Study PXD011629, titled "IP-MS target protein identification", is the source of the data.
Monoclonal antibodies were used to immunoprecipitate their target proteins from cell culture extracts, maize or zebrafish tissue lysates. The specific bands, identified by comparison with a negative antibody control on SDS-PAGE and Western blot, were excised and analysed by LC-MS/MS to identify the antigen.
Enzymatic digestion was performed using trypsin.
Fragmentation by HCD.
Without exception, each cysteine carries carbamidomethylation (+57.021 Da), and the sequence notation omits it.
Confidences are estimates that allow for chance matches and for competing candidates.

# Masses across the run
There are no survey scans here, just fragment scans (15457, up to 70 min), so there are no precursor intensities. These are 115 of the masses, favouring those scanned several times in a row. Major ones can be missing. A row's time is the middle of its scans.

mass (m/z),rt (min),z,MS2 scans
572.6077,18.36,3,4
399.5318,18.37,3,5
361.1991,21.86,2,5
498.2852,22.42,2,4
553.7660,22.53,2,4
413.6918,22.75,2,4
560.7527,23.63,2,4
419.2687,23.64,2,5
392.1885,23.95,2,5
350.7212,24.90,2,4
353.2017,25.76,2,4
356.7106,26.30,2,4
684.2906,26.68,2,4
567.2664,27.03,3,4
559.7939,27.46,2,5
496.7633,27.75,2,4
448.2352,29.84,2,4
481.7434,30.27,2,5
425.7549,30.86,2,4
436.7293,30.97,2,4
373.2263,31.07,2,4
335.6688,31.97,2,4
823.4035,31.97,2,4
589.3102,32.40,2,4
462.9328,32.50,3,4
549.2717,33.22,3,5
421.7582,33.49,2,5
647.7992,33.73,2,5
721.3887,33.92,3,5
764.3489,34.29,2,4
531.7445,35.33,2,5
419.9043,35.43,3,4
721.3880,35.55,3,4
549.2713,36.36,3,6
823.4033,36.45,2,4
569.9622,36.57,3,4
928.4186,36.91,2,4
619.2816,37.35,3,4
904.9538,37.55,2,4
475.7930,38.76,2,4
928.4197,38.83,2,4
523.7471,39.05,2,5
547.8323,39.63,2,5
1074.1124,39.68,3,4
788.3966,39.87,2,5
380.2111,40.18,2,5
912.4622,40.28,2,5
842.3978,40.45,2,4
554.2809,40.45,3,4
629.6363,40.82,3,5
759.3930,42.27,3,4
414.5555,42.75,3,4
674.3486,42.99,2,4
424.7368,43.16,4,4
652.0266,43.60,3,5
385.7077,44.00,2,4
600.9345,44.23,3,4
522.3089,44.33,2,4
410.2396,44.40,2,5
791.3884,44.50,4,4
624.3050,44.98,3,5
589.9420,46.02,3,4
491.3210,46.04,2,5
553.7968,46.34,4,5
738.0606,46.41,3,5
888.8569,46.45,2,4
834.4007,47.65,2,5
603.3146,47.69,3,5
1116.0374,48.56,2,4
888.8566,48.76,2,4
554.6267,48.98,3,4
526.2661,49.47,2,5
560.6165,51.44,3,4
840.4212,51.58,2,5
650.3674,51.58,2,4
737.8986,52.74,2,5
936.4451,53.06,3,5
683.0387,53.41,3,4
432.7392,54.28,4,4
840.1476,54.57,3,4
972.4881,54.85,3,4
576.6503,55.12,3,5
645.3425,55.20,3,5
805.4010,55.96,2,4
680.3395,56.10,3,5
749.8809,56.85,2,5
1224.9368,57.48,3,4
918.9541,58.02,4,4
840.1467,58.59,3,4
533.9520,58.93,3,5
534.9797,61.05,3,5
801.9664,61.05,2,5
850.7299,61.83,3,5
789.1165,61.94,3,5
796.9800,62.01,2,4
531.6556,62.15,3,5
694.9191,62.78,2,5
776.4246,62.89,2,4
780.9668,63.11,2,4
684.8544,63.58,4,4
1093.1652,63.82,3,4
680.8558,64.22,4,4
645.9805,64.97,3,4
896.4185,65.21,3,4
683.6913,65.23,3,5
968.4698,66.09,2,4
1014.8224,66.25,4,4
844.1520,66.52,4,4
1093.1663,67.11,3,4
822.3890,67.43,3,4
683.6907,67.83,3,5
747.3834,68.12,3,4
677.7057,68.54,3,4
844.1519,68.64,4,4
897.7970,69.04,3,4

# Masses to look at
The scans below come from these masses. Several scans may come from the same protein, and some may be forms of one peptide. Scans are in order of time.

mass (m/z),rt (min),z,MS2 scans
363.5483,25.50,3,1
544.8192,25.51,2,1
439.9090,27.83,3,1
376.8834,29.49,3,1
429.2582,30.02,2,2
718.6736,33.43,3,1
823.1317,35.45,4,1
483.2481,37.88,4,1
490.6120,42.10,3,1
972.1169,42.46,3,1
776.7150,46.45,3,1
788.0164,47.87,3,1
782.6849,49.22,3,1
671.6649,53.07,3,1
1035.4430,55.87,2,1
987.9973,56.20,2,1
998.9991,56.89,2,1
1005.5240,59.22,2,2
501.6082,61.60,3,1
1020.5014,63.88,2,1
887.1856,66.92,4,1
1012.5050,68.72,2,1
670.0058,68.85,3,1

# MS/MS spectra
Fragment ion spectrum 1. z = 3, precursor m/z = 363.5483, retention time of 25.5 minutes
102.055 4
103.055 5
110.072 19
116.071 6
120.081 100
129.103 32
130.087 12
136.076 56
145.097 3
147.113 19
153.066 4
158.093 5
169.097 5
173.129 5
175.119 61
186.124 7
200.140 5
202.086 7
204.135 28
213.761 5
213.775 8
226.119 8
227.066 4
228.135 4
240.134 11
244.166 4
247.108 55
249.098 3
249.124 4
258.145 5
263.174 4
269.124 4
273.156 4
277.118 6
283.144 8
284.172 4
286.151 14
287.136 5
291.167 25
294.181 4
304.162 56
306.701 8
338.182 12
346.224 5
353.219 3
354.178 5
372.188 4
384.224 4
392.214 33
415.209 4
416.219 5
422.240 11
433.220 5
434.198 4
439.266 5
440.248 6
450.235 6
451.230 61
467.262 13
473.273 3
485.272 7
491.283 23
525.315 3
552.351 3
Fragment assignments:
| m/z | ion |
|---|---|
| 147.113 | y1+ +K |
| 204.135 | y2+ +G |
| 291.167 | y3+ +S |
| 392.214 | y4+ +T |
| 491.283 | y5+ +V |
| 258.145 | b2+ +EK |
| 372.188 | b3+ +N |
| 485.272 | b4+ +L |
| 129.103 | y1-H2O+ |
| 130.087 | y1-NH3+ |
| 186.124 | y2-H2O+ |
| 273.156 | y3-H2O+ |
| 473.273 | y5-H2O+ |
| 240.134 | b2-H2O+ |
| 354.178 | b3-H2O+ |
| 467.262 | b4-H2O+ |
| 102.055 | a1+ |
Assignment: EKNLLVTSGK, 0.99

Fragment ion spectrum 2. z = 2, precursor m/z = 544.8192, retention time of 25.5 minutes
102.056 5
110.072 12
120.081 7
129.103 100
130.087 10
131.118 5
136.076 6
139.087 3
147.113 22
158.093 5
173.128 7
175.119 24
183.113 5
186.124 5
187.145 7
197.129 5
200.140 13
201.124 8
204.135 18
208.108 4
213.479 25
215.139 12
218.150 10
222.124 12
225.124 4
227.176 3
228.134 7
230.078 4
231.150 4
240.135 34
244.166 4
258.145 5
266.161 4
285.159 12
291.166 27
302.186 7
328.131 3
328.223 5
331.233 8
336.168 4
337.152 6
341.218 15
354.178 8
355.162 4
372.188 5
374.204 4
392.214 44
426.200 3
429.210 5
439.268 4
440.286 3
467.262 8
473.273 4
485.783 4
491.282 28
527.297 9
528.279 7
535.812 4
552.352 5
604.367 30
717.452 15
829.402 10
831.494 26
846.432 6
The same neutral mass as scan 1, at another charge and at about the same time. Recurring here: that scan's b2+, b3+, y1+, y2+, y3+, y4+ and y5+.
Fragment assignments:
| m/z | ion |
|---|---|
| 147.113 | y1+ +K |
| 204.135 | y2+ +G |
| 291.166 | y3+ +S |
| 392.214 | y4+ +T |
| 491.282 | y5+ +V |
| 604.367 | y6+ +L |
| 717.452 | y7+ +L |
| 831.494 | y8+ +N |
| 258.145 | b2+ +EK |
| 372.188 | b3+ +N |
| 129.103 | y1-H2O+ |
| 130.087 | y1-NH3+ |
| 186.124 | y2-H2O+ |
| 374.204 | y4-H2O+ |
| 473.273 | y5-H2O+ |
| 240.135 | b2-H2O+ |
| 354.178 | b3-H2O+ |
| 355.162 | b3-NH3+ |
| 467.262 | b4-H2O+ |
| 102.056 | a1+ |
| 535.812 | p-H2O++ |
| 173.128 | internal VT-CO |
| 183.113 | internal VT-H2O |
| 200.140 | internal NL-CO |
| 201.124 | internal VT |
| 227.176 | internal LL |
| 228.134 | internal NL |
| 341.218 | internal NLL |
| 440.286 | internal NLLV |
Assignment: EKNLLVTSGK, 0.99

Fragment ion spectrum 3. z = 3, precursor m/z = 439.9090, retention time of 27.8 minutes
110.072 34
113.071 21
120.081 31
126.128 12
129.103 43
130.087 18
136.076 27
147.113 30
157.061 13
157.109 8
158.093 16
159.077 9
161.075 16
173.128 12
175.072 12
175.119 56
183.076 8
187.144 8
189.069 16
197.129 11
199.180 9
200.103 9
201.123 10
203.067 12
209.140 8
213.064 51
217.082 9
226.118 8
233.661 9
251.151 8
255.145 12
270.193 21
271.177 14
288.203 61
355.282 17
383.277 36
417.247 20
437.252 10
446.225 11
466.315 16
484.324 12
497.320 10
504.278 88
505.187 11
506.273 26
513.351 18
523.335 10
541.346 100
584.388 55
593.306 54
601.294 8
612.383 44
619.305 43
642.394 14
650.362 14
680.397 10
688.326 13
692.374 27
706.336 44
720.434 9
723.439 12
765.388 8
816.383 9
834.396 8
Fragment assignments:
| m/z | ion |
|---|---|
| 175.119 | y1+ +R |
| 288.203 | y2+ +L |
| 417.247 | y3+ +E |
| 504.278 | y4+ +S |
| 619.305 | y5+ +D |
| 706.336 | y6+ +S |
| 834.396 | y8+ +GA |
| 270.193 | b2+ +RL |
| 383.277 | b3+ +I |
| 484.324 | b4+ +T |
| 541.346 | b5+ +G |
| 271.177 | b5++ |
| 612.383 | b6+ +A |
| 157.109 | y1-H2O+ |
| 158.093 | y1-NH3+ |
| 601.294 | y5-H2O+ |
| 688.326 | y6-H2O+ |
| 816.383 | y8-H2O+ |
| 466.315 | b4-H2O+ |
| 233.661 | b4-H2O++ |
| 523.335 | b5-H2O+ |
| 355.282 | a3+ |
| 513.351 | a5+ |
| 584.388 | a6+ |
| 159.077 | internal TG |
| 175.072 | internal SD-CO |
| 203.067 | internal SD |
| 217.082 | internal SE |
Assignment: RLITGASDSELR, 0.99

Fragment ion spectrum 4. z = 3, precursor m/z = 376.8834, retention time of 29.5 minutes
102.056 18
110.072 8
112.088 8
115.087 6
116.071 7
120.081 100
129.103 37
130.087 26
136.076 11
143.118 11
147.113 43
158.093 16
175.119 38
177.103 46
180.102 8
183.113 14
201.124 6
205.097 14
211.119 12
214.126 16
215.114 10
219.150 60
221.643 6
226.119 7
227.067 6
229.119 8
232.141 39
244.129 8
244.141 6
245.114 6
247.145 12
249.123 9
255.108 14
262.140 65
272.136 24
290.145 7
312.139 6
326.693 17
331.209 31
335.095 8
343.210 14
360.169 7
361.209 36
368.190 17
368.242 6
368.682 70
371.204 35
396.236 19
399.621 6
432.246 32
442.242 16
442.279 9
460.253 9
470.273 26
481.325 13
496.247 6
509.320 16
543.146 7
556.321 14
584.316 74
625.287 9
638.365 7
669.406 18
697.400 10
Fragment assignments:
| m/z | ion |
|---|---|
| 147.113 | y1+ +K |
| 262.140 | y2+ +D |
| 361.209 | y3+ +V |
| 432.246 | y4+ +A |
| 272.136 | b2+ +DR |
| 371.204 | b3+ +V |
| 470.273 | b4+ +V |
| 584.316 | b5+ +N |
| 697.400 | b6+ +L |
| 129.103 | y1-H2O+ |
| 130.087 | y1-NH3+ |
| 244.129 | y2-H2O+ |
| 245.114 | y2-NH3+ |
| 255.108 | b2-NH3+ |
| 177.103 | b3-H2O++ |
| 244.141 | a2+ |
| 343.210 | a3+ |
| 442.279 | a4+ |
| 556.321 | a5+ |
| 669.406 | a6+ |
| 112.088 | Imm-R-NH3 |
Assignment: DRVVNLAVDK, 0.99

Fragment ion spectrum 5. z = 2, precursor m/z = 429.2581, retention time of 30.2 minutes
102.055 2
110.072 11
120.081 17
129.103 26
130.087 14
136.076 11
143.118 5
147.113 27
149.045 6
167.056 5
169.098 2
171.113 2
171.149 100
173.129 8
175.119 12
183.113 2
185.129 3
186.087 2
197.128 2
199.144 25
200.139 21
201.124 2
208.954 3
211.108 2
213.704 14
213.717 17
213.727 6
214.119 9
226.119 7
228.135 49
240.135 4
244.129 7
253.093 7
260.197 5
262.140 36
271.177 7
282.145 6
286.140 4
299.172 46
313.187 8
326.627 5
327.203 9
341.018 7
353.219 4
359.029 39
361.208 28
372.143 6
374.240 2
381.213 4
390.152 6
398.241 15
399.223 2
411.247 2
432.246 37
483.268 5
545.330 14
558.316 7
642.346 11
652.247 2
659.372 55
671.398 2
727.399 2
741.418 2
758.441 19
Against scan 4, the neutral mass is about 271.13 Da lighter. Shared peaks include scan 4's y1+, y2+, y3+ and y4+. Shifted by that mass: scan 4's b4+ to 199.144 (b2+ here), b5+ to 313.187 (b3+ here).
Fragment assignments:
| m/z | ion |
|---|---|
| 147.113 | y1+ +K |
| 262.140 | y2+ +D |
| 361.208 | y3+ +V |
| 432.246 | y4+ +A |
| 545.330 | y5+ +L |
| 659.372 | y6+ +N |
| 758.441 | y7+ +V |
| 199.144 | b2+ +VV |
| 313.187 | b3+ +N |
| 129.103 | y1-H2O+ |
| 130.087 | y1-NH3+ |
| 244.129 | y2-H2O+ |
| 642.346 | y6-NH3+ |
| 741.418 | y7-NH3+ |
| 171.149 | a2+ |
| 143.118 | internal AV-CO |
| 171.113 | internal AV |
| 185.129 | internal LA |
| 200.139 | internal NL-CO |
| 214.119 | internal VN |
| 228.135 | internal NL |
| 286.140 | internal AVD |
| 299.172 | internal NLA |
| 327.203 | internal VNL |
| 398.241 | internal VNLA |
| 399.223 | internal LAVD |
Assignment: VVNLAVDK, 0.99

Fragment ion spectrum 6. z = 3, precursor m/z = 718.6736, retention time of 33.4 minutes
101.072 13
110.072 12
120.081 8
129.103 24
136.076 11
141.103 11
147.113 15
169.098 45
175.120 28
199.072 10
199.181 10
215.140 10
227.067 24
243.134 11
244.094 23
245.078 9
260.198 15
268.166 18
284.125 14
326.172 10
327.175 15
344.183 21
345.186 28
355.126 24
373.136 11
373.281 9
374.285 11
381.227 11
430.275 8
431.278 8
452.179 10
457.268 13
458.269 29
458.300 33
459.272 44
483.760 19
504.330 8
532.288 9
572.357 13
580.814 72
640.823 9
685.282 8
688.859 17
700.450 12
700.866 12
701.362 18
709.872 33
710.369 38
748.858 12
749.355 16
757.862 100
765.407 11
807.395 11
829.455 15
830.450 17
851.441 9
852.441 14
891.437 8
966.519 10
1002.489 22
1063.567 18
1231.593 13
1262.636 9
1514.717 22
Fragment assignments:
| m/z | ion |
|---|---|
| 147.113 | y1+ +K |
| 830.450 | y7+ |
| 1002.489 | y9+ +GD |
| 1231.593 | y11+ +TQ |
| 1514.717 | y14+ +PGE |
| 757.862 | y14++ |
| 807.395 | y15++ +V |
| 891.437 | y17++ +PA |
| 245.078 | b2+ +ED |
| 373.136 | b3+ +Q |
| 129.103 | y1-H2O+ |
| 748.858 | y14-H2O++ |
| 749.355 | y14-NH3++ |
| 227.067 | b2-H2O+ |
| 355.126 | b3-H2O+ |
| 452.179 | b4-H2O+ |
| 268.166 | internal PAV |
| 284.125 | internal PGE |
| 101.072 | Imm-Q |
| 120.081 | Imm-F |
| 136.076 | Imm-Y |
Assignment: EDQPAVPGETQGDSYFTGKK, 0.90

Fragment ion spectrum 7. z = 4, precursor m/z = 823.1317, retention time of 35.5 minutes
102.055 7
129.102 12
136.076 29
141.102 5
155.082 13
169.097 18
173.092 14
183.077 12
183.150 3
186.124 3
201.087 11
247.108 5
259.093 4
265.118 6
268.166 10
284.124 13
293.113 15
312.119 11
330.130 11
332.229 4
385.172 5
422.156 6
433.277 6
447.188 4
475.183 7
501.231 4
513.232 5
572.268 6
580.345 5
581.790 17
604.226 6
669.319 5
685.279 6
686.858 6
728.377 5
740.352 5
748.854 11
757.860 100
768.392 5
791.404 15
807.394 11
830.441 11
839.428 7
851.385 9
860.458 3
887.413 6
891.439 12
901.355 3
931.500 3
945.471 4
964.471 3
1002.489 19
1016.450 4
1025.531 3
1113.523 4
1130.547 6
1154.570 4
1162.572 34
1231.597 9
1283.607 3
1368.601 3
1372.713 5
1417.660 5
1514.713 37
Compared with scan 6, the neutral mass is about 1135.50 Da heavier. The peaks in common include that scan's y7+, y9+, y11+, y14+, y14++, y15++ and y17++.
Fragment assignments:
| m/z | ion |
|---|---|
| 332.229 | y3+ +GKK |
| 433.277 | y4+ +T |
| 580.345 | y5+ +F |
| 830.441 | y7+ +SY |
| 945.471 | y8+ +D |
| 1002.489 | y9+ +G |
| 1130.547 | y10+ +Q |
| 1231.597 | y11+ +T |
| 1417.660 | y13+ +GE |
| 1514.713 | y14+ +P |
| 757.860 | y14++ |
| 807.394 | y15++ +V |
| 891.439 | y17++ +PA |
| 201.087 | b2+ +EA |
| 330.130 | b3+ +E |
| 129.102 | y1-H2O+ |
| 1113.523 | y10-NH3+ |
| 748.854 | y14-H2O++ |
| 183.077 | b2-H2O+ |
| 312.119 | b3-H2O+ |
| 475.183 | b4-H2O+ |
| 604.226 | b5-H2O+ |
| 102.055 | a1+ |
| 173.092 | a2+ |
| 141.102 | internal PA-CO |
| 155.082 | internal PG |
| 169.097 | internal PA |
| 186.124 | internal GK |
| 259.093 | internal EE |
| 265.118 | internal EY-CO |
| 268.166 | internal PAV |
| 284.124 | internal PGE |
| 293.113 | internal EY |
| 385.172 | internal PGET |
| 422.156 | internal EYE |
| 501.231 | internal KEDQ |
| 513.232 | internal PGETQ |
| 136.076 | Imm-Y |
Assignment: EAEYEESVAKEDQPAVPGETQGDSYFTGKK, 0.90

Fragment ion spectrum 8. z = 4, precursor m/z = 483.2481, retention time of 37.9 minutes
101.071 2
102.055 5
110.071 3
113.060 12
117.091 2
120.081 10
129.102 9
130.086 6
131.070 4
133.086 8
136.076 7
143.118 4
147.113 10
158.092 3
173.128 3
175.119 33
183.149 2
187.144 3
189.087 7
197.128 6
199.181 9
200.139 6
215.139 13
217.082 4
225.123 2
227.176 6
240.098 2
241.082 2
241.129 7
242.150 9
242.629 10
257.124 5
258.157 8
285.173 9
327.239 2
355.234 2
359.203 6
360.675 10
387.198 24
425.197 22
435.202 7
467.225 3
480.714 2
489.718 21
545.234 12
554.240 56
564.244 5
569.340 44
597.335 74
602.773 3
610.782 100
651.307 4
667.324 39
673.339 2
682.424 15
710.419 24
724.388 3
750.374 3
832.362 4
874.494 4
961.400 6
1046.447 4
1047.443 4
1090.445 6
Fragment assignments:
| m/z | ion |
|---|---|
| 175.119 | y1+ +R |
| 435.202 | y3+ +ME |
| 564.244 | y4+ +E |
| 360.675 | y5++ +R |
| 425.197 | y6++ +E |
| 489.718 | y7++ +E |
| 554.240 | y8++ +E |
| 610.782 | y9++ +L |
| 667.324 | y10++ +I |
| 258.157 | b2+ +TR |
| 387.198 | b3+ +E |
| 242.629 | b4++ +P |
| 597.335 | b5+ +L |
| 710.419 | b6+ +I |
| 158.092 | y1-NH3+ |
| 832.362 | y6-NH3+ |
| 961.400 | y7-NH3+ |
| 480.714 | y7-H2O++ |
| 1090.445 | y8-NH3+ |
| 545.234 | y8-H2O++ |
| 241.129 | b2-NH3+ |
| 467.225 | b4-NH3+ |
| 359.203 | a3+ |
| 569.340 | a5+ |
| 682.424 | a6+ |
| 199.181 | internal LI-CO |
| 227.176 | internal LI |
| 102.055 | Imm-E |
Assignment: TREPLILEEEREMER, 0.99

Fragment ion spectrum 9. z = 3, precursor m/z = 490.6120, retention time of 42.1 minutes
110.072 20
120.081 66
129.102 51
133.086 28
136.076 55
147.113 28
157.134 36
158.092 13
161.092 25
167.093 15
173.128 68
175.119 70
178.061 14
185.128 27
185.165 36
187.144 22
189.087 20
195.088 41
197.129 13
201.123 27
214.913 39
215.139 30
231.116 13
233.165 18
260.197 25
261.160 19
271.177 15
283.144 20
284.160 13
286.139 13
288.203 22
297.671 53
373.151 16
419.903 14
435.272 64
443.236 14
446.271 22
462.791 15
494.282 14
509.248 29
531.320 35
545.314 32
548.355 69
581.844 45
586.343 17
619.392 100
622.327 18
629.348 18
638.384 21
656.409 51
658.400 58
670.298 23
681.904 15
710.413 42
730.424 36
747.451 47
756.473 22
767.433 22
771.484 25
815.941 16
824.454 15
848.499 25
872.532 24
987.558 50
Fragment assignments:
| m/z | ion |
|---|---|
| 175.119 | y1+ +R |
| 288.203 | y2+ +L |
| 435.272 | y3+ +F |
| 548.355 | y4+ +L |
| 619.392 | y5+ +A |
| 747.451 | y6+ +Q |
| 848.499 | y7+ +T |
| 195.088 | b2+ +GH |
| 509.248 | b5+ +KDA |
| 622.327 | b6+ +I |
| 158.092 | y1-NH3+ |
| 271.177 | y2-NH3+ |
| 730.424 | y6-NH3+ |
| 167.093 | a2+ |
| 110.072 | Imm-H |
| 120.081 | Imm-F |
Assignment: GHKDAITQALFLR, 0.99

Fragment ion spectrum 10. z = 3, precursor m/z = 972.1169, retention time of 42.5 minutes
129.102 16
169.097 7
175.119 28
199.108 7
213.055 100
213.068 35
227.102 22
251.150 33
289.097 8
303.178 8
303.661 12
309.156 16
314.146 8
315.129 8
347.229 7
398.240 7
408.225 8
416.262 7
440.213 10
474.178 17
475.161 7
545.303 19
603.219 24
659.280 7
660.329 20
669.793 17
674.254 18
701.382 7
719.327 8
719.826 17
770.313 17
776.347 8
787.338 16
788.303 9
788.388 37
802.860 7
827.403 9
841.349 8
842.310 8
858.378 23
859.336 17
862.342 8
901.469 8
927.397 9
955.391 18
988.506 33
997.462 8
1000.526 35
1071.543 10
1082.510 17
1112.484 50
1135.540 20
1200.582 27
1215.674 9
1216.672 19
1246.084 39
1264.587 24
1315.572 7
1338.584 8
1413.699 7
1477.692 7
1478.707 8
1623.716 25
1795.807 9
Fragment assignments:
| m/z | ion |
|---|---|
| 175.119 | y1+ +R |
| 303.178 | y2+ +Q |
| 416.262 | y3+ +I |
| 545.303 | y4+ +E |
| 660.329 | y5+ +D |
| 788.388 | y6+ +Q |
| 901.469 | y7+ +L |
| 988.506 | y8+ +S |
| 1135.540 | y9+ +M(ox) |
| 1264.587 | y10+ +E |
| 1477.692 | y12+ +NV |
| 251.150 | b2+ +LH |
| 997.462 | b9+ |
| 1112.484 | b10+ +D |
| 1338.584 | b12+ +PE |
| 669.793 | b12++ |
| 719.327 | b13++ +V |
| 776.347 | b14++ +N |
| 1071.543 | y9-CH4SO+ |
| 1200.582 | y10-CH4SO+ |
| 1413.699 | y12-CH4SO+ |
| 440.213 | internal PEVN |
| 1478.707 | y12+ M+1 |
Assignment: LHSSKGEEEDPEVNVEM(ox)SLQDEIQR, 0.99

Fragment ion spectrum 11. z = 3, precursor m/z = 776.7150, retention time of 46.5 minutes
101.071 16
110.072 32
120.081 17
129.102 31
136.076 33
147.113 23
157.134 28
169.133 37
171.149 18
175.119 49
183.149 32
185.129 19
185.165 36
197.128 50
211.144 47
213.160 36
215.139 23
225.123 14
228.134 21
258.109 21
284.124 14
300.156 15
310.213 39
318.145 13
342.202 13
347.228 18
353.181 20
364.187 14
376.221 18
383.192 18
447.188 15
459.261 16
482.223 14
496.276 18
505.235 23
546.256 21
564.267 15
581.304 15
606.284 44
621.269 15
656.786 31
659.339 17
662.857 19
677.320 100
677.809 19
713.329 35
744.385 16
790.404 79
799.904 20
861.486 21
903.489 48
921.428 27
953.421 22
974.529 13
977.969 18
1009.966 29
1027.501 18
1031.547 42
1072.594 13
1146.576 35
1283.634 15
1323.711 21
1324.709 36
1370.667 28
Fragment assignments:
| m/z | ion |
|---|---|
| 175.119 | y1+ +R |
| 505.235 | y5+ |
| 606.284 | y6+ +T |
| 677.320 | y7+ +A |
| 790.404 | y8+ +I |
| 903.489 | y9+ +L |
| 974.529 | y10+ +A |
| 1031.547 | y11+ +G |
| 1146.576 | y12+ +D |
| 1283.634 | y13+ +H |
| 1370.667 | y14+ +S |
| 953.421 | y18++ |
| 1009.966 | y19++ +I |
| 211.144 | b2+ +LP |
| 310.213 | b3+ +V |
| 677.809 | b12++ |
| 713.329 | b13++ +A |
| 921.428 | y18-CH4SO++ |
| 977.969 | y19-CH4SO++ |
| 1027.501 | b9-H2O+ |
| 183.149 | a2+ |
| 157.134 | internal AL-CO |
| 169.133 | internal PV-CO |
| 185.129 | internal AL |
| 185.165 | internal VI-CO |
| 197.128 | internal PV |
| 213.160 | internal VI |
| 110.072 | Imm-H |
Assignment: LPVICM(ox)DISHDGALIATGSADR, 0.99

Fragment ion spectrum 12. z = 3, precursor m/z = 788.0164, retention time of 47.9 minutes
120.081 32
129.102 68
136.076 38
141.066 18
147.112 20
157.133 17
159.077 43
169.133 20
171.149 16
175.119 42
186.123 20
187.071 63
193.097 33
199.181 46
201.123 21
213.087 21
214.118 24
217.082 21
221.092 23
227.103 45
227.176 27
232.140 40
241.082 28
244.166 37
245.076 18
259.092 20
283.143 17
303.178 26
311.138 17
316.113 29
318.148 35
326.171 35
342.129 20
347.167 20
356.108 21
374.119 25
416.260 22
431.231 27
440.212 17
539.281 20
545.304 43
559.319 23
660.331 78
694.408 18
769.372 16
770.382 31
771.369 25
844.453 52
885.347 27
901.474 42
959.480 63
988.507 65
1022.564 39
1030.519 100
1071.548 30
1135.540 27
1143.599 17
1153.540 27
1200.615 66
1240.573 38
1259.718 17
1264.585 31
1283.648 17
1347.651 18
Compared with scan 10, this peptide measures about 552.30 Da lighter. Shared peaks include that scan's y2+, y3+, y4+, y5+, y7+, y8+, y9+ and y10+.
Fragment assignments:
| m/z | ion |
|---|---|
| 175.119 | y1+ +R |
| 303.178 | y2+ +Q |
| 416.260 | y3+ +I |
| 545.304 | y4+ +E |
| 660.331 | y5+ +D |
| 901.474 | y7+ +LQ |
| 988.507 | y8+ +S |
| 1135.540 | y9+ +M(ox) |
| 1264.585 | y10+ +E |
| 187.071 | b2+ +GE |
| 316.113 | b3+ +E |
| 885.347 | b8+ |
| 770.382 | y6-H2O+ |
| 771.369 | y6-NH3+ |
| 1071.548 | y9-CH4SO+ |
| 159.077 | a2+ |
| 326.171 | internal PEV |
| 342.129 | internal EDP |
| 356.108 | internal EED-H2O |
| 374.119 | internal EED |
| 440.212 | internal PEVN |
| 539.281 | internal PEVNV |
Assignment: GEEEDPEVNVEM(ox)SLQDEIQR, 0.99

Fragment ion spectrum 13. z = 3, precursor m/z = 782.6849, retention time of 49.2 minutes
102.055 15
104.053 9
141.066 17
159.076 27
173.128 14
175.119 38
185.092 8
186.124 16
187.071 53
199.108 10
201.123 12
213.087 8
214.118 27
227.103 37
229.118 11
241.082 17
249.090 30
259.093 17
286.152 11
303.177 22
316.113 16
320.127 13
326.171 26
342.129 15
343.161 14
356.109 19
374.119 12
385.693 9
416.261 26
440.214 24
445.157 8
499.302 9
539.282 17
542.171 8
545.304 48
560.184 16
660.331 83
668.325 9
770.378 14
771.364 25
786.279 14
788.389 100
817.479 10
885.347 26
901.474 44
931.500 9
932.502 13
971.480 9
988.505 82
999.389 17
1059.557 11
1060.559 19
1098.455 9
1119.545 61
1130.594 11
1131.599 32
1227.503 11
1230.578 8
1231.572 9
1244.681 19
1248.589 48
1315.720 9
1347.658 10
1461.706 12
Compared with scan 12, this peptide measures about 15.99 Da lighter. Shared peaks include that scan's b8+, y1+, y2+, y3+, y4+, y5+, y7+ and y8+. Moved by the same mass: that scan's y9+ to 1119.545, y10+ to 1248.589.
Fragment assignments:
| m/z | ion |
|---|---|
| 175.119 | y1+ +R |
| 303.177 | y2+ +Q |
| 416.261 | y3+ +I |
| 545.304 | y4+ +E |
| 660.331 | y5+ +D |
| 788.389 | y6+ +Q |
| 901.474 | y7+ +L |
| 988.505 | y8+ +S |
| 1119.545 | y9+ +M |
| 1248.589 | y10+ +E |
| 1347.658 | y11+ +V |
| 1461.706 | y12+ +N |
| 187.071 | b2+ +GE |
| 316.113 | b3+ +E |
| 445.157 | b4+ +E |
| 560.184 | b5+ +D |
| 786.279 | b7+ +PE |
| 885.347 | b8+ +V |
| 999.389 | b9+ +N |
| 1098.455 | b10+ +V |
| 1227.503 | b11+ +E |
| 286.152 | y2-NH3+ |
| 770.378 | y6-H2O+ |
| 771.364 | y6-NH3+ |
| 385.693 | y6-H2O++ |
| 971.480 | y8-NH3+ |
| 1230.578 | y10-H2O+ |
| 1231.572 | y10-NH3+ |
| 542.171 | b5-H2O+ |
| 159.076 | a2+ |
| 173.128 | internal SL-CO |
| 185.092 | internal DP-CO |
| 186.124 | internal VN-CO |
| 199.108 | internal PE-CO |
| 201.123 | internal SL |
| 213.087 | internal DP |
| 214.118 | internal VN |
| 227.103 | internal PE |
| 229.118 | internal EV |
| 241.082 | internal EE-H2O |
| 259.093 | internal EE |
| 326.171 | internal PEV |
| 342.129 | internal EDP |
| 343.161 | internal EVN |
| 356.109 | internal EED-H2O |
| 374.119 | internal EED |
| 440.214 | internal PEVN |
| 539.282 | internal PEVNV |
| 668.325 | internal PEVNVE |
| 102.055 | Imm-E |
| 104.053 | Imm-M |
Assignment: GEEEDPEVNVEMSLQDEIQR, 0.99

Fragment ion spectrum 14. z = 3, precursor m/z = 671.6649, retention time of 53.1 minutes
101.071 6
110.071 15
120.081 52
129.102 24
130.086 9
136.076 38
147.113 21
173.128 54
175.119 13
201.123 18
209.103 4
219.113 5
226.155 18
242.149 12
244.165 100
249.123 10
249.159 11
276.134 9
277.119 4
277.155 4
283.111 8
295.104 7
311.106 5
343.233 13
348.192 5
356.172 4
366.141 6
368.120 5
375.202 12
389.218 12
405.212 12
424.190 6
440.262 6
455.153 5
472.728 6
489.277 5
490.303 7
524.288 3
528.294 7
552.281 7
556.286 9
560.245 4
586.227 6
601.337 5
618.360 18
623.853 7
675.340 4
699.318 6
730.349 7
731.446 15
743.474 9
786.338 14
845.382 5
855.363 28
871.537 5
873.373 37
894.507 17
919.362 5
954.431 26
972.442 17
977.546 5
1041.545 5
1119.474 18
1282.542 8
Fragment assignments:
| m/z | ion |
|---|---|
| 147.113 | y1+ +K |
| 244.165 | y2+ +P |
| 343.233 | y3+ +V |
| 490.303 | y4+ +F |
| 618.360 | y5+ +Q |
| 731.446 | y6+ +L |
| 894.507 | y7+ +Y |
| 1041.545 | y8+ +M(ox) |
| 201.123 | b2+ +SL |
| 348.192 | b3+ +F |
| 556.286 | b5+ +AH |
| 786.338 | b7+ +DD |
| 873.373 | b8+ +S |
| 972.442 | b9+ +V |
| 1119.474 | b10+ +M(ox) |
| 560.245 | b10++ |
| 1282.542 | b11+ +Y |
| 129.102 | y1-H2O+ |
| 130.086 | y1-NH3+ |
| 226.155 | y2-H2O+ |
| 601.337 | y5-NH3+ |
| 977.546 | y8-CH4SO+ |
| 855.363 | b8-H2O+ |
| 954.431 | b9-H2O+ |
| 173.128 | a2+ |
| 528.294 | a5+ |
| 845.382 | a8+ |
| 209.103 | internal AH |
| 219.113 | internal FA |
| 242.149 | internal LQ |
| 249.159 | internal YL-CO |
| 276.134 | internal QF |
| 277.155 | internal YL |
| 283.111 | internal M(ox)Y-CO |
| 311.106 | internal M(ox)Y |
| 356.172 | internal FAH |
| 368.120 | internal HDD |
| 375.202 | internal QFV |
| 389.218 | internal LQF |
| 405.212 | internal YLQ |
| 424.190 | internal M(ox)YL |
| 455.153 | internal HDDS |
| 552.281 | internal YLQF |
| 101.071 | Imm-Q |
| 110.071 | Imm-H |
| 120.081 | Imm-F |
| 136.076 | Imm-Y |
Assignment: SLFAHDDSVM(ox)YLQFVPK, 0.99

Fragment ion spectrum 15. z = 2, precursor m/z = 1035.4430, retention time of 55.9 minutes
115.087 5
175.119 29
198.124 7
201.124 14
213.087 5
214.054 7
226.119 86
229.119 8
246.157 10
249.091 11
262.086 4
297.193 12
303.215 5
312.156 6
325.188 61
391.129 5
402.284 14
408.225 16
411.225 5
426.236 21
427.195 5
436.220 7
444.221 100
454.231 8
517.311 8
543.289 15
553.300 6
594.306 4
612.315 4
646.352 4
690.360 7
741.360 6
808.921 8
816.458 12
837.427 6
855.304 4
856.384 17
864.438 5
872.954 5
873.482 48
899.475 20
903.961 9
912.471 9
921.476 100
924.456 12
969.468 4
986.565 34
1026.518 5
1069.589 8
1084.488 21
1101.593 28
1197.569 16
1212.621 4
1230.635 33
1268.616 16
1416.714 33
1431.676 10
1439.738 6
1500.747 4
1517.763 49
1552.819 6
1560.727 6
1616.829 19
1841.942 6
Fragment assignments:
| m/z | ion |
|---|---|
| 175.119 | y1+ +R |
| 444.221 | y4+ +PGD |
| 543.289 | y5+ +V |
| 690.360 | y6+ +F |
| 837.427 | y7+ +F |
| 924.456 | y8+ +S |
| 1084.488 | y9+ +C |
| 1197.569 | y10+ +L |
| 1268.616 | y11+ +A |
| 1431.676 | y12+ +Y |
| 1560.727 | y13+ +E |
| 249.091 | b2+ +TM(ox) |
| 427.195 | y4-NH3+ |
| 855.304 | b7-H2O+ |
| 391.129 | internal TCE |
Assignment: TM(ox)TCEYALCSFFVPGDR, 0.99

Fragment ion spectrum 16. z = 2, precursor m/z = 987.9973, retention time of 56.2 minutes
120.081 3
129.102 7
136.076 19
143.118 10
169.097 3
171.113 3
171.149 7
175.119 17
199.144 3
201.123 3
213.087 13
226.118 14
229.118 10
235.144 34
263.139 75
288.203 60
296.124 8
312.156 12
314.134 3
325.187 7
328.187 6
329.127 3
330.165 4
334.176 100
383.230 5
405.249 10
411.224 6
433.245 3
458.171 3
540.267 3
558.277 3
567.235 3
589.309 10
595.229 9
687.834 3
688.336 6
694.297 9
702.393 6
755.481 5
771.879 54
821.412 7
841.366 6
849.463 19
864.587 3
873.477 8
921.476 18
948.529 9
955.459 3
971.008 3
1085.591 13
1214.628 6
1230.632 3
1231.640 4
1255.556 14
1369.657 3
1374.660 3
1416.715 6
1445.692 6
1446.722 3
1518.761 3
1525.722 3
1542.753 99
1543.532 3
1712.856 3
Fragment assignments:
| m/z | ion |
|---|---|
| 175.119 | y1+ +R |
| 288.203 | y2+ +L |
| 589.309 | y4+ +WD |
| 702.393 | y5+ +I |
| 849.463 | y6+ +F |
| 948.529 | y7+ +V |
| 1085.591 | y8+ +H |
| 1214.628 | y9+ +E |
| 1374.660 | y10+ +C |
| 687.834 | y10++ |
| 1445.692 | y11+ +A |
| 1542.753 | y12+ +P |
| 771.879 | y12++ |
| 821.412 | y13++ +V |
| 1712.856 | y14+ +A |
| 263.139 | b2+ +YV |
| 334.176 | b3+ +A |
| 433.245 | b4+ +V |
| 1525.722 | y12-NH3+ |
| 235.144 | a2+ |
| 405.249 | a4+ |
| 143.118 | internal VA-CO |
| 169.097 | internal PA |
| 171.113 | internal VA |
| 201.123 | internal DL-CO |
| 229.118 | internal DL |
| 329.127 | internal PAC |
| 458.171 | internal PACE |
| 595.229 | internal PACEH |
| 694.297 | internal PACEHV |
| 120.081 | Imm-F |
| 136.076 | Imm-Y |
Assignment: YVAVPACEHVFIWDLR, 0.99

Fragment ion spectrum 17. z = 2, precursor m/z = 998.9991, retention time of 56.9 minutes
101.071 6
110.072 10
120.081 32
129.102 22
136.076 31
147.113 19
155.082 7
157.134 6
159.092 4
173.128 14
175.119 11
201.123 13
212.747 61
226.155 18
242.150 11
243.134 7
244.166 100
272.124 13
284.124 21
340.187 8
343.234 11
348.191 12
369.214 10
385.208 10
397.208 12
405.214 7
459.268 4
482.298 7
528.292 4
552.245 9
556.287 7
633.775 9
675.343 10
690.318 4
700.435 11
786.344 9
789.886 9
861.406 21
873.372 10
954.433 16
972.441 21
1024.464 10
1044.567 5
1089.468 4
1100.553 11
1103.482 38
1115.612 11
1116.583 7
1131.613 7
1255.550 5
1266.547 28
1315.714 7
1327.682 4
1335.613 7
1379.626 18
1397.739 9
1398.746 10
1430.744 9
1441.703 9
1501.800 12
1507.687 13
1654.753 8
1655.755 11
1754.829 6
Relative to scan 14, this peptide measures about 15.99 Da lighter. Shared peaks include that scan's b3+, b5+, b7+, b8+, b9+, y1+, y2+ and y3+. Shifted by that mass, divided by the ion's charge: scan 14's b10+ to 1103.482, b10++ to 552.245, b11+ to 1266.547.
Fragment assignments:
| m/z | ion |
|---|---|
| 147.113 | y1+ +K |
| 244.166 | y2+ +P |
| 343.234 | y3+ +V |
| 1441.703 | y12+ |
| 789.886 | y13++ +H |
| 201.123 | b2+ +SL |
| 348.191 | b3+ +F |
| 556.287 | b5+ +AH |
| 786.344 | b7+ +DD |
| 873.372 | b8+ +S |
| 972.441 | b9+ +V |
| 1103.482 | b10+ +M |
| 552.245 | b10++ |
| 1266.547 | b11+ +Y |
| 633.775 | b11++ |
| 1379.626 | b12+ +L |
| 690.318 | b12++ |
| 1507.687 | b13+ +Q |
| 1654.753 | b14+ +F |
| 129.102 | y1-H2O+ |
| 226.155 | y2-H2O+ |
| 954.433 | b9-H2O+ |
| 173.128 | a2+ |
| 528.292 | a5+ |
| 242.150 | internal LQ |
| 405.214 | internal YLQ |
| 101.071 | Imm-Q |
| 110.072 | Imm-H |
| 120.081 | Imm-F |
| 136.076 | Imm-Y |
| 1655.755 | b14+ M+1 |
Assignment: SLFAHDDSVMYLQFVPK, 0.99

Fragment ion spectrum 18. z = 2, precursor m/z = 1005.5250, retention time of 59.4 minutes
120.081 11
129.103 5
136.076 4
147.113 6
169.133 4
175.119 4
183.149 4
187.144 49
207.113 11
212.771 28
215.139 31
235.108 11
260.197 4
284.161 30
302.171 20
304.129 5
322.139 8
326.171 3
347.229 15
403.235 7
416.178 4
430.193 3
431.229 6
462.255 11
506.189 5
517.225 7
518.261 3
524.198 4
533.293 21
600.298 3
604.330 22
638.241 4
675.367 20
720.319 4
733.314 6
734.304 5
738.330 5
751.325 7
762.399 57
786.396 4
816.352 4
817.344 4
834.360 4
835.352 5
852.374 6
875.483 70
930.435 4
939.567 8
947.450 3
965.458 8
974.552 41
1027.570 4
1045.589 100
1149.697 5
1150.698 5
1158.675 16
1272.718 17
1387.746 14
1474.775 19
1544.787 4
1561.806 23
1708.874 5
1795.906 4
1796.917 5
Fragment assignments:
| m/z | ion |
|---|---|
| 147.113 | y1+ +K |
| 260.197 | y2+ +I |
| 347.229 | y3+ +S |
| 462.255 | y4+ +D |
| 533.293 | y5+ +A |
| 604.330 | y6+ +A |
| 675.367 | y7+ +A |
| 762.399 | y8+ +S |
| 875.483 | y9+ +L |
| 974.552 | y10+ +V |
| 1045.589 | y11+ +A |
| 1158.675 | y12+ +I |
| 1272.718 | y13+ +N |
| 1387.746 | y14+ +D |
| 1474.775 | y15+ +S |
| 1561.806 | y16+ +S |
| 1708.874 | y17+ +F |
| 1795.906 | y18+ +S |
| 215.139 | b2+ +TL |
| 302.171 | b3+ +S |
| 738.330 | b7+ |
| 852.374 | b8+ +N |
| 965.458 | b9+ +I |
| 129.103 | y1-H2O+ |
| 1027.570 | y11-H2O+ |
| 1544.787 | y16-NH3+ |
| 284.161 | b3-H2O+ |
| 431.229 | b4-H2O+ |
| 518.261 | b5-H2O+ |
| 720.319 | b7-H2O+ |
| 834.360 | b8-H2O+ |
| 835.352 | b8-NH3+ |
| 947.450 | b9-H2O+ |
| 187.144 | a2+ |
| 207.113 | internal SF-CO |
| 235.108 | internal SF |
| 304.129 | internal SFS-H2O |
| 322.139 | internal SFS |
| 430.193 | internal SDNI |
| 120.081 | Imm-F |
| 1796.917 | y18+ M+1 |
Assignment: TLSFSSDNIAVLSAAADSIK, 0.99

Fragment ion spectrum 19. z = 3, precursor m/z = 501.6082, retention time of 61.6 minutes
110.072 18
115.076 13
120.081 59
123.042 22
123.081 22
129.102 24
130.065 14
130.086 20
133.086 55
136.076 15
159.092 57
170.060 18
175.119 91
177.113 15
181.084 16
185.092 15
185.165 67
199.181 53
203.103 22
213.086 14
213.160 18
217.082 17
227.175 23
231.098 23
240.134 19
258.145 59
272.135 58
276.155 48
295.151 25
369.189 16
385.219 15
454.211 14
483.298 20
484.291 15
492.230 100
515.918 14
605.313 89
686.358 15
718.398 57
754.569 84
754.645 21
Fragment assignments:
| m/z | ion |
|---|---|
| 276.155 | y2+ +EK |
| 203.103 | y3++ +E |
| 492.230 | y4+ +S |
| 605.313 | y5+ +L |
| 718.398 | y6+ +L |
| 231.098 | b2+ +TE |
| 686.358 | b6+ |
| 129.102 | y1-H2O+ |
| 130.086 | y1-NH3+ |
| 258.145 | y2-H2O+ |
| 213.086 | b2-H2O+ |
| 159.092 | Imm-W |
Assignment: TEVWGLVLLSEEK, 0.99

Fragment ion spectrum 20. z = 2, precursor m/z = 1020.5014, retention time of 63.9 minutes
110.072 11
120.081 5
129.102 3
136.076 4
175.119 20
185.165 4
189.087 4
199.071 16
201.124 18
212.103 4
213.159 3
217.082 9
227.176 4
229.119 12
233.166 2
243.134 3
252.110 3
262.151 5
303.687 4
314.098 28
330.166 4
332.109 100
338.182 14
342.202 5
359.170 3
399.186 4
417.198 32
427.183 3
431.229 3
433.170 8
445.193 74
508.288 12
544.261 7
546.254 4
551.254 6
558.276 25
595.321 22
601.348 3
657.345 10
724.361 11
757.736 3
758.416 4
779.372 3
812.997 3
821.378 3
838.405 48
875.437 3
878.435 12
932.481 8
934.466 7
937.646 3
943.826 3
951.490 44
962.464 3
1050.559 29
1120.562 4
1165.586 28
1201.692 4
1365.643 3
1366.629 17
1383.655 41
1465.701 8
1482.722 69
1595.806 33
Fragment assignments:
| m/z | ion |
|---|---|
| 175.119 | y1+ +R |
| 338.182 | y2+ +Y |
| 508.288 | y4+ +GL |
| 595.321 | y5+ +S |
| 724.361 | y6+ +E |
| 838.405 | y7+ +N |
| 951.490 | y8+ +I |
| 1050.559 | y9+ +V |
| 1165.586 | y10+ +D |
| 1383.655 | y11+ +W(diox) |
| 1482.722 | y12+ +V |
| 1595.806 | y13+ +I |
| 217.082 | b2+ +DT |
| 332.109 | b3+ +D |
| 445.193 | b4+ +I |
| 558.276 | b5+ +I |
| 657.345 | b6+ +V |
| 821.378 | y7-NH3+ |
| 934.466 | y8-NH3+ |
| 1365.643 | y11-H2O+ |
| 1366.629 | y11-NH3+ |
| 1465.701 | y12-NH3+ |
| 199.071 | b2-H2O+ |
| 314.098 | b3-H2O+ |
| 427.183 | b4-H2O+ |
| 189.087 | a2+ |
| 417.198 | a4+ |
| 185.165 | internal IV-CO |
| 201.124 | internal DI-CO |
| 213.159 | internal IV |
| 227.176 | internal II |
| 229.119 | internal DI |
| 330.166 | internal TDI |
| 342.202 | internal DII |
| 431.229 | internal IVW(diox) |
| 433.170 | internal VW(diox)D |
| 546.254 | internal IVW(diox)D |
| 136.076 | Imm-Y |
Assignment: DTDIIVW(diox)DVINESGLYR, 0.90

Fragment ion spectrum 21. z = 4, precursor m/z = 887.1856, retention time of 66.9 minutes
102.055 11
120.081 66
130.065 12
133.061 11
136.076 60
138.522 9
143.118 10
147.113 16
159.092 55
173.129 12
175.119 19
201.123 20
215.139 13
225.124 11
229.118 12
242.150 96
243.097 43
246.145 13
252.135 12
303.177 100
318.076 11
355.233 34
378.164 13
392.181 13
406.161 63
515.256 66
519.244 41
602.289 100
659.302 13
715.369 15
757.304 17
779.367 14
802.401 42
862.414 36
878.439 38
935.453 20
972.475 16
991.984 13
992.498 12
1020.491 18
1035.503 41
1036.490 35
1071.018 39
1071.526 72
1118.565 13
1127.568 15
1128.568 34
Fragment assignments:
| m/z | ion |
|---|---|
| 175.119 | y1+ +R |
| 303.177 | y2+ +Q |
| 515.256 | y4+ +PD |
| 602.289 | y5+ +S |
| 715.369 | y6+ +L |
| 802.401 | y7+ +S |
| 862.414 | y23+++ |
| 242.150 | b2+ +LQ |
| 355.233 | b3+ +L |
| 972.475 | y9-CH4SO+ |
| 225.124 | b2-NH3+ |
| 173.129 | internal SL-CO |
| 201.123 | internal SL |
| 215.139 | internal TI |
| 229.118 | internal DL |
| 392.181 | internal LYD |
| 102.055 | Imm-E |
| 136.076 | Imm-Y |
| 159.092 | Imm-W |
Assignment: LQLYDLASGNLLETIDAHDGALWSM(ox)SLSPDQR, 0.90

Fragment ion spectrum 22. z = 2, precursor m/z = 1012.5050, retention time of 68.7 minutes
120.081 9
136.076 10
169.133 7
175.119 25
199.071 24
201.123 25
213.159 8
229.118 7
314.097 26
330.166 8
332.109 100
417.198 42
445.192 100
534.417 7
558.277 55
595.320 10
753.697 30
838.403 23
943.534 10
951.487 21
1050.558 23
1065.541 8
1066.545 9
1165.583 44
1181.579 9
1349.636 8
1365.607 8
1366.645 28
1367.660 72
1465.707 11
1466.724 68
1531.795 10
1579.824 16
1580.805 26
Compared with scan 20, the neutral mass is about 15.99 Da lighter. Shared peaks include that scan's b4+, b5+, y1+, y5+, y7+, y8+, y9+ and y10+. Moved by the same mass: that scan's y11+ to 1367.660, y12+ to 1466.724, y13+ to 1579.824.
Fragment assignments:
| m/z | ion |
|---|---|
| 175.119 | y1+ +R |
| 595.320 | y5+ |
| 838.403 | y7+ +NE |
| 951.487 | y8+ +I |
| 1050.558 | y9+ +V |
| 1165.583 | y10+ +D |
| 1367.660 | y11+ +W(ox) |
| 1466.724 | y12+ +V |
| 1579.824 | y13+ +I |
| 332.109 | b3+ +DTD |
| 445.192 | b4+ +I |
| 558.277 | b5+ +I |
| 1349.636 | y11-H2O+ |
| 199.071 | b2-H2O+ |
| 314.097 | b3-H2O+ |
| 417.198 | a4+ |
| 201.123 | internal DI-CO |
| 213.159 | internal IV |
| 229.118 | internal DI |
| 330.166 | internal TDI |
| 136.076 | Imm-Y |
Assignment: DTDIIVW(ox)DVINESGLYR, 0.75

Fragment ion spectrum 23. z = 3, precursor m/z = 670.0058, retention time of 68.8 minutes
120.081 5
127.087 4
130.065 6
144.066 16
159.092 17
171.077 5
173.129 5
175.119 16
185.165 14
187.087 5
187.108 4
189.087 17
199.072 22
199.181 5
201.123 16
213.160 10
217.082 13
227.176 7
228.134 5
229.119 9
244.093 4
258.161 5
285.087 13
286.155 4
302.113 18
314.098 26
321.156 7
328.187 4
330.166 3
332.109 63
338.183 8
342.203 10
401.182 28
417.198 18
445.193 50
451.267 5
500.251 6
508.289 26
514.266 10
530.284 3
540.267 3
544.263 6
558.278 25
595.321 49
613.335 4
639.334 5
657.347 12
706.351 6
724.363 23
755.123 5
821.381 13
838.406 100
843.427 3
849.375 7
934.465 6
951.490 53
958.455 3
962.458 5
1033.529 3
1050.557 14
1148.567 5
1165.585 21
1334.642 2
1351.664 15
Compared with scan 20, the neutral mass is about 31.99 Da lighter. Recurring here: scan 20's y2+, y4+, y5+, y6+, y7+, y8+, y9+ and y10+. Shifted by that mass: scan 20's y11+ to 1351.664.
Fragment assignments:
| m/z | ion |
|---|---|
| 175.119 | y1+ +R |
| 338.183 | y2+ +Y |
| 451.267 | y3+ +L |
| 508.289 | y4+ +G |
| 595.321 | y5+ +S |
| 724.363 | y6+ +E |
| 838.406 | y7+ +N |
| 951.490 | y8+ +I |
| 1050.557 | y9+ +V |
| 1165.585 | y10+ +D |
| 1351.664 | y11+ +W |
| 217.082 | b2+ +DT |
| 332.109 | b3+ +D |
| 445.193 | b4+ +I |
| 558.278 | b5+ +I |
| 657.347 | b6+ +V |
| 843.427 | b7+ +W |
| 958.455 | b8+ +D |
| 321.156 | y2-NH3+ |
| 706.351 | y6-H2O+ |
| 821.381 | y7-NH3+ |
| 934.465 | y8-NH3+ |
| 1033.529 | y9-NH3+ |
| 1148.567 | y10-NH3+ |
| 1334.642 | y11-NH3+ |
| 199.072 | b2-H2O+ |
| 314.098 | b3-H2O+ |
| 540.267 | b5-H2O+ |
| 639.334 | b6-H2O+ |
| 189.087 | a2+ |
| 417.198 | a4+ |
| 530.284 | a5+ |
| 185.165 | internal IV-CO |
| 199.181 | internal II-CO |
| 201.123 | internal DI-CO |
| 213.160 | internal IV |
| 227.176 | internal II |
| 228.134 | internal IN |
| 229.119 | internal DI |
| 244.093 | internal NE |
| 258.161 | internal VW-CO |
| 286.155 | internal VW |
| 302.113 | internal WD |
| 328.187 | internal DVI |
| 330.166 | internal TDI |
| 342.203 | internal DII |
| 401.182 | internal VWD |
| 500.251 | internal VWDV |
| 514.266 | internal IVWD |
| 159.092 | Imm-W |
Assignment: DTDIIVWDVINESGLYR, 0.99

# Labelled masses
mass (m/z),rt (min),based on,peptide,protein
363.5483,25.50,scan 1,EKNLLVTSGK,WDR3
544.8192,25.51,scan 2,EKNLLVTSGK,WDR3
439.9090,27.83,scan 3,RLITGASDSELR,WDR3
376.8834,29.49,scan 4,DRVVNLAVDK,WDR3
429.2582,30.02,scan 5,VVNLAVDK,WDR3
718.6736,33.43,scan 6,EDQPAVPGETQGDSYFTGKK,WDR3
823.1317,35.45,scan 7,EAEYEESVAKEDQPAVPGETQGDSYFTGKK,WDR3
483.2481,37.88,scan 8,TREPLILEEEREMER,WDR3
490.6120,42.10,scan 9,GHKDAITQALFLR,WDR3
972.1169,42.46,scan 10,LHSSKGEEEDPEVNVEM(ox)SLQDEIQR,WDR3
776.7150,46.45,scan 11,LPVICM(ox)DISHDGALIATGSADR,WDR3
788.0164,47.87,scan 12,GEEEDPEVNVEM(ox)SLQDEIQR,WDR3
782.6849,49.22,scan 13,GEEEDPEVNVEMSLQDEIQR,WDR3
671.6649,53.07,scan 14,SLFAHDDSVM(ox)YLQFVPK,WDR3
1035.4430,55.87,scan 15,TM(ox)TCEYALCSFFVPGDR,WDR3
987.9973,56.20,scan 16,YVAVPACEHVFIWDLR,WDR3
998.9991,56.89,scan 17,SLFAHDDSVMYLQFVPK,WDR3
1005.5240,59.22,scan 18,TLSFSSDNIAVLSAAADSIK,WDR3
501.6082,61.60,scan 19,TEVWGLVLLSEEK,WDR3
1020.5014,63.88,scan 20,DTDIIVW(diox)DVINESGLYR,WDR3
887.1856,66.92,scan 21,LQLYDLASGNLLETIDAHDGALWSM(ox)SLSPDQR,WDR3
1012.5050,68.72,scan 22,DTDIIVW(ox)DVINESGLYR (uncertain),"WDR3, if the peptide is right"
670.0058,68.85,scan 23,DTDIIVWDVINESGLYR,WDR3

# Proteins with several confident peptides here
- Scans 1, 2, 3, 4, 5, 6, 7, 8, 9, 10, 11, 12, 13, 14, 15, 16, 17, 18, 19, 20, 21 and 23: 18 peptides of WD repeat-containing protein 3 (WDR3, Q9UNX4, Homo sapiens). These scans cover residues 38-53, 128-144, 147-169, 192-216, 280-289, 331-355, 420-439, 451-467, 478-509, 592-613, 628-644 and 705-749 of its 943 residues. Scan 22 may belong here too.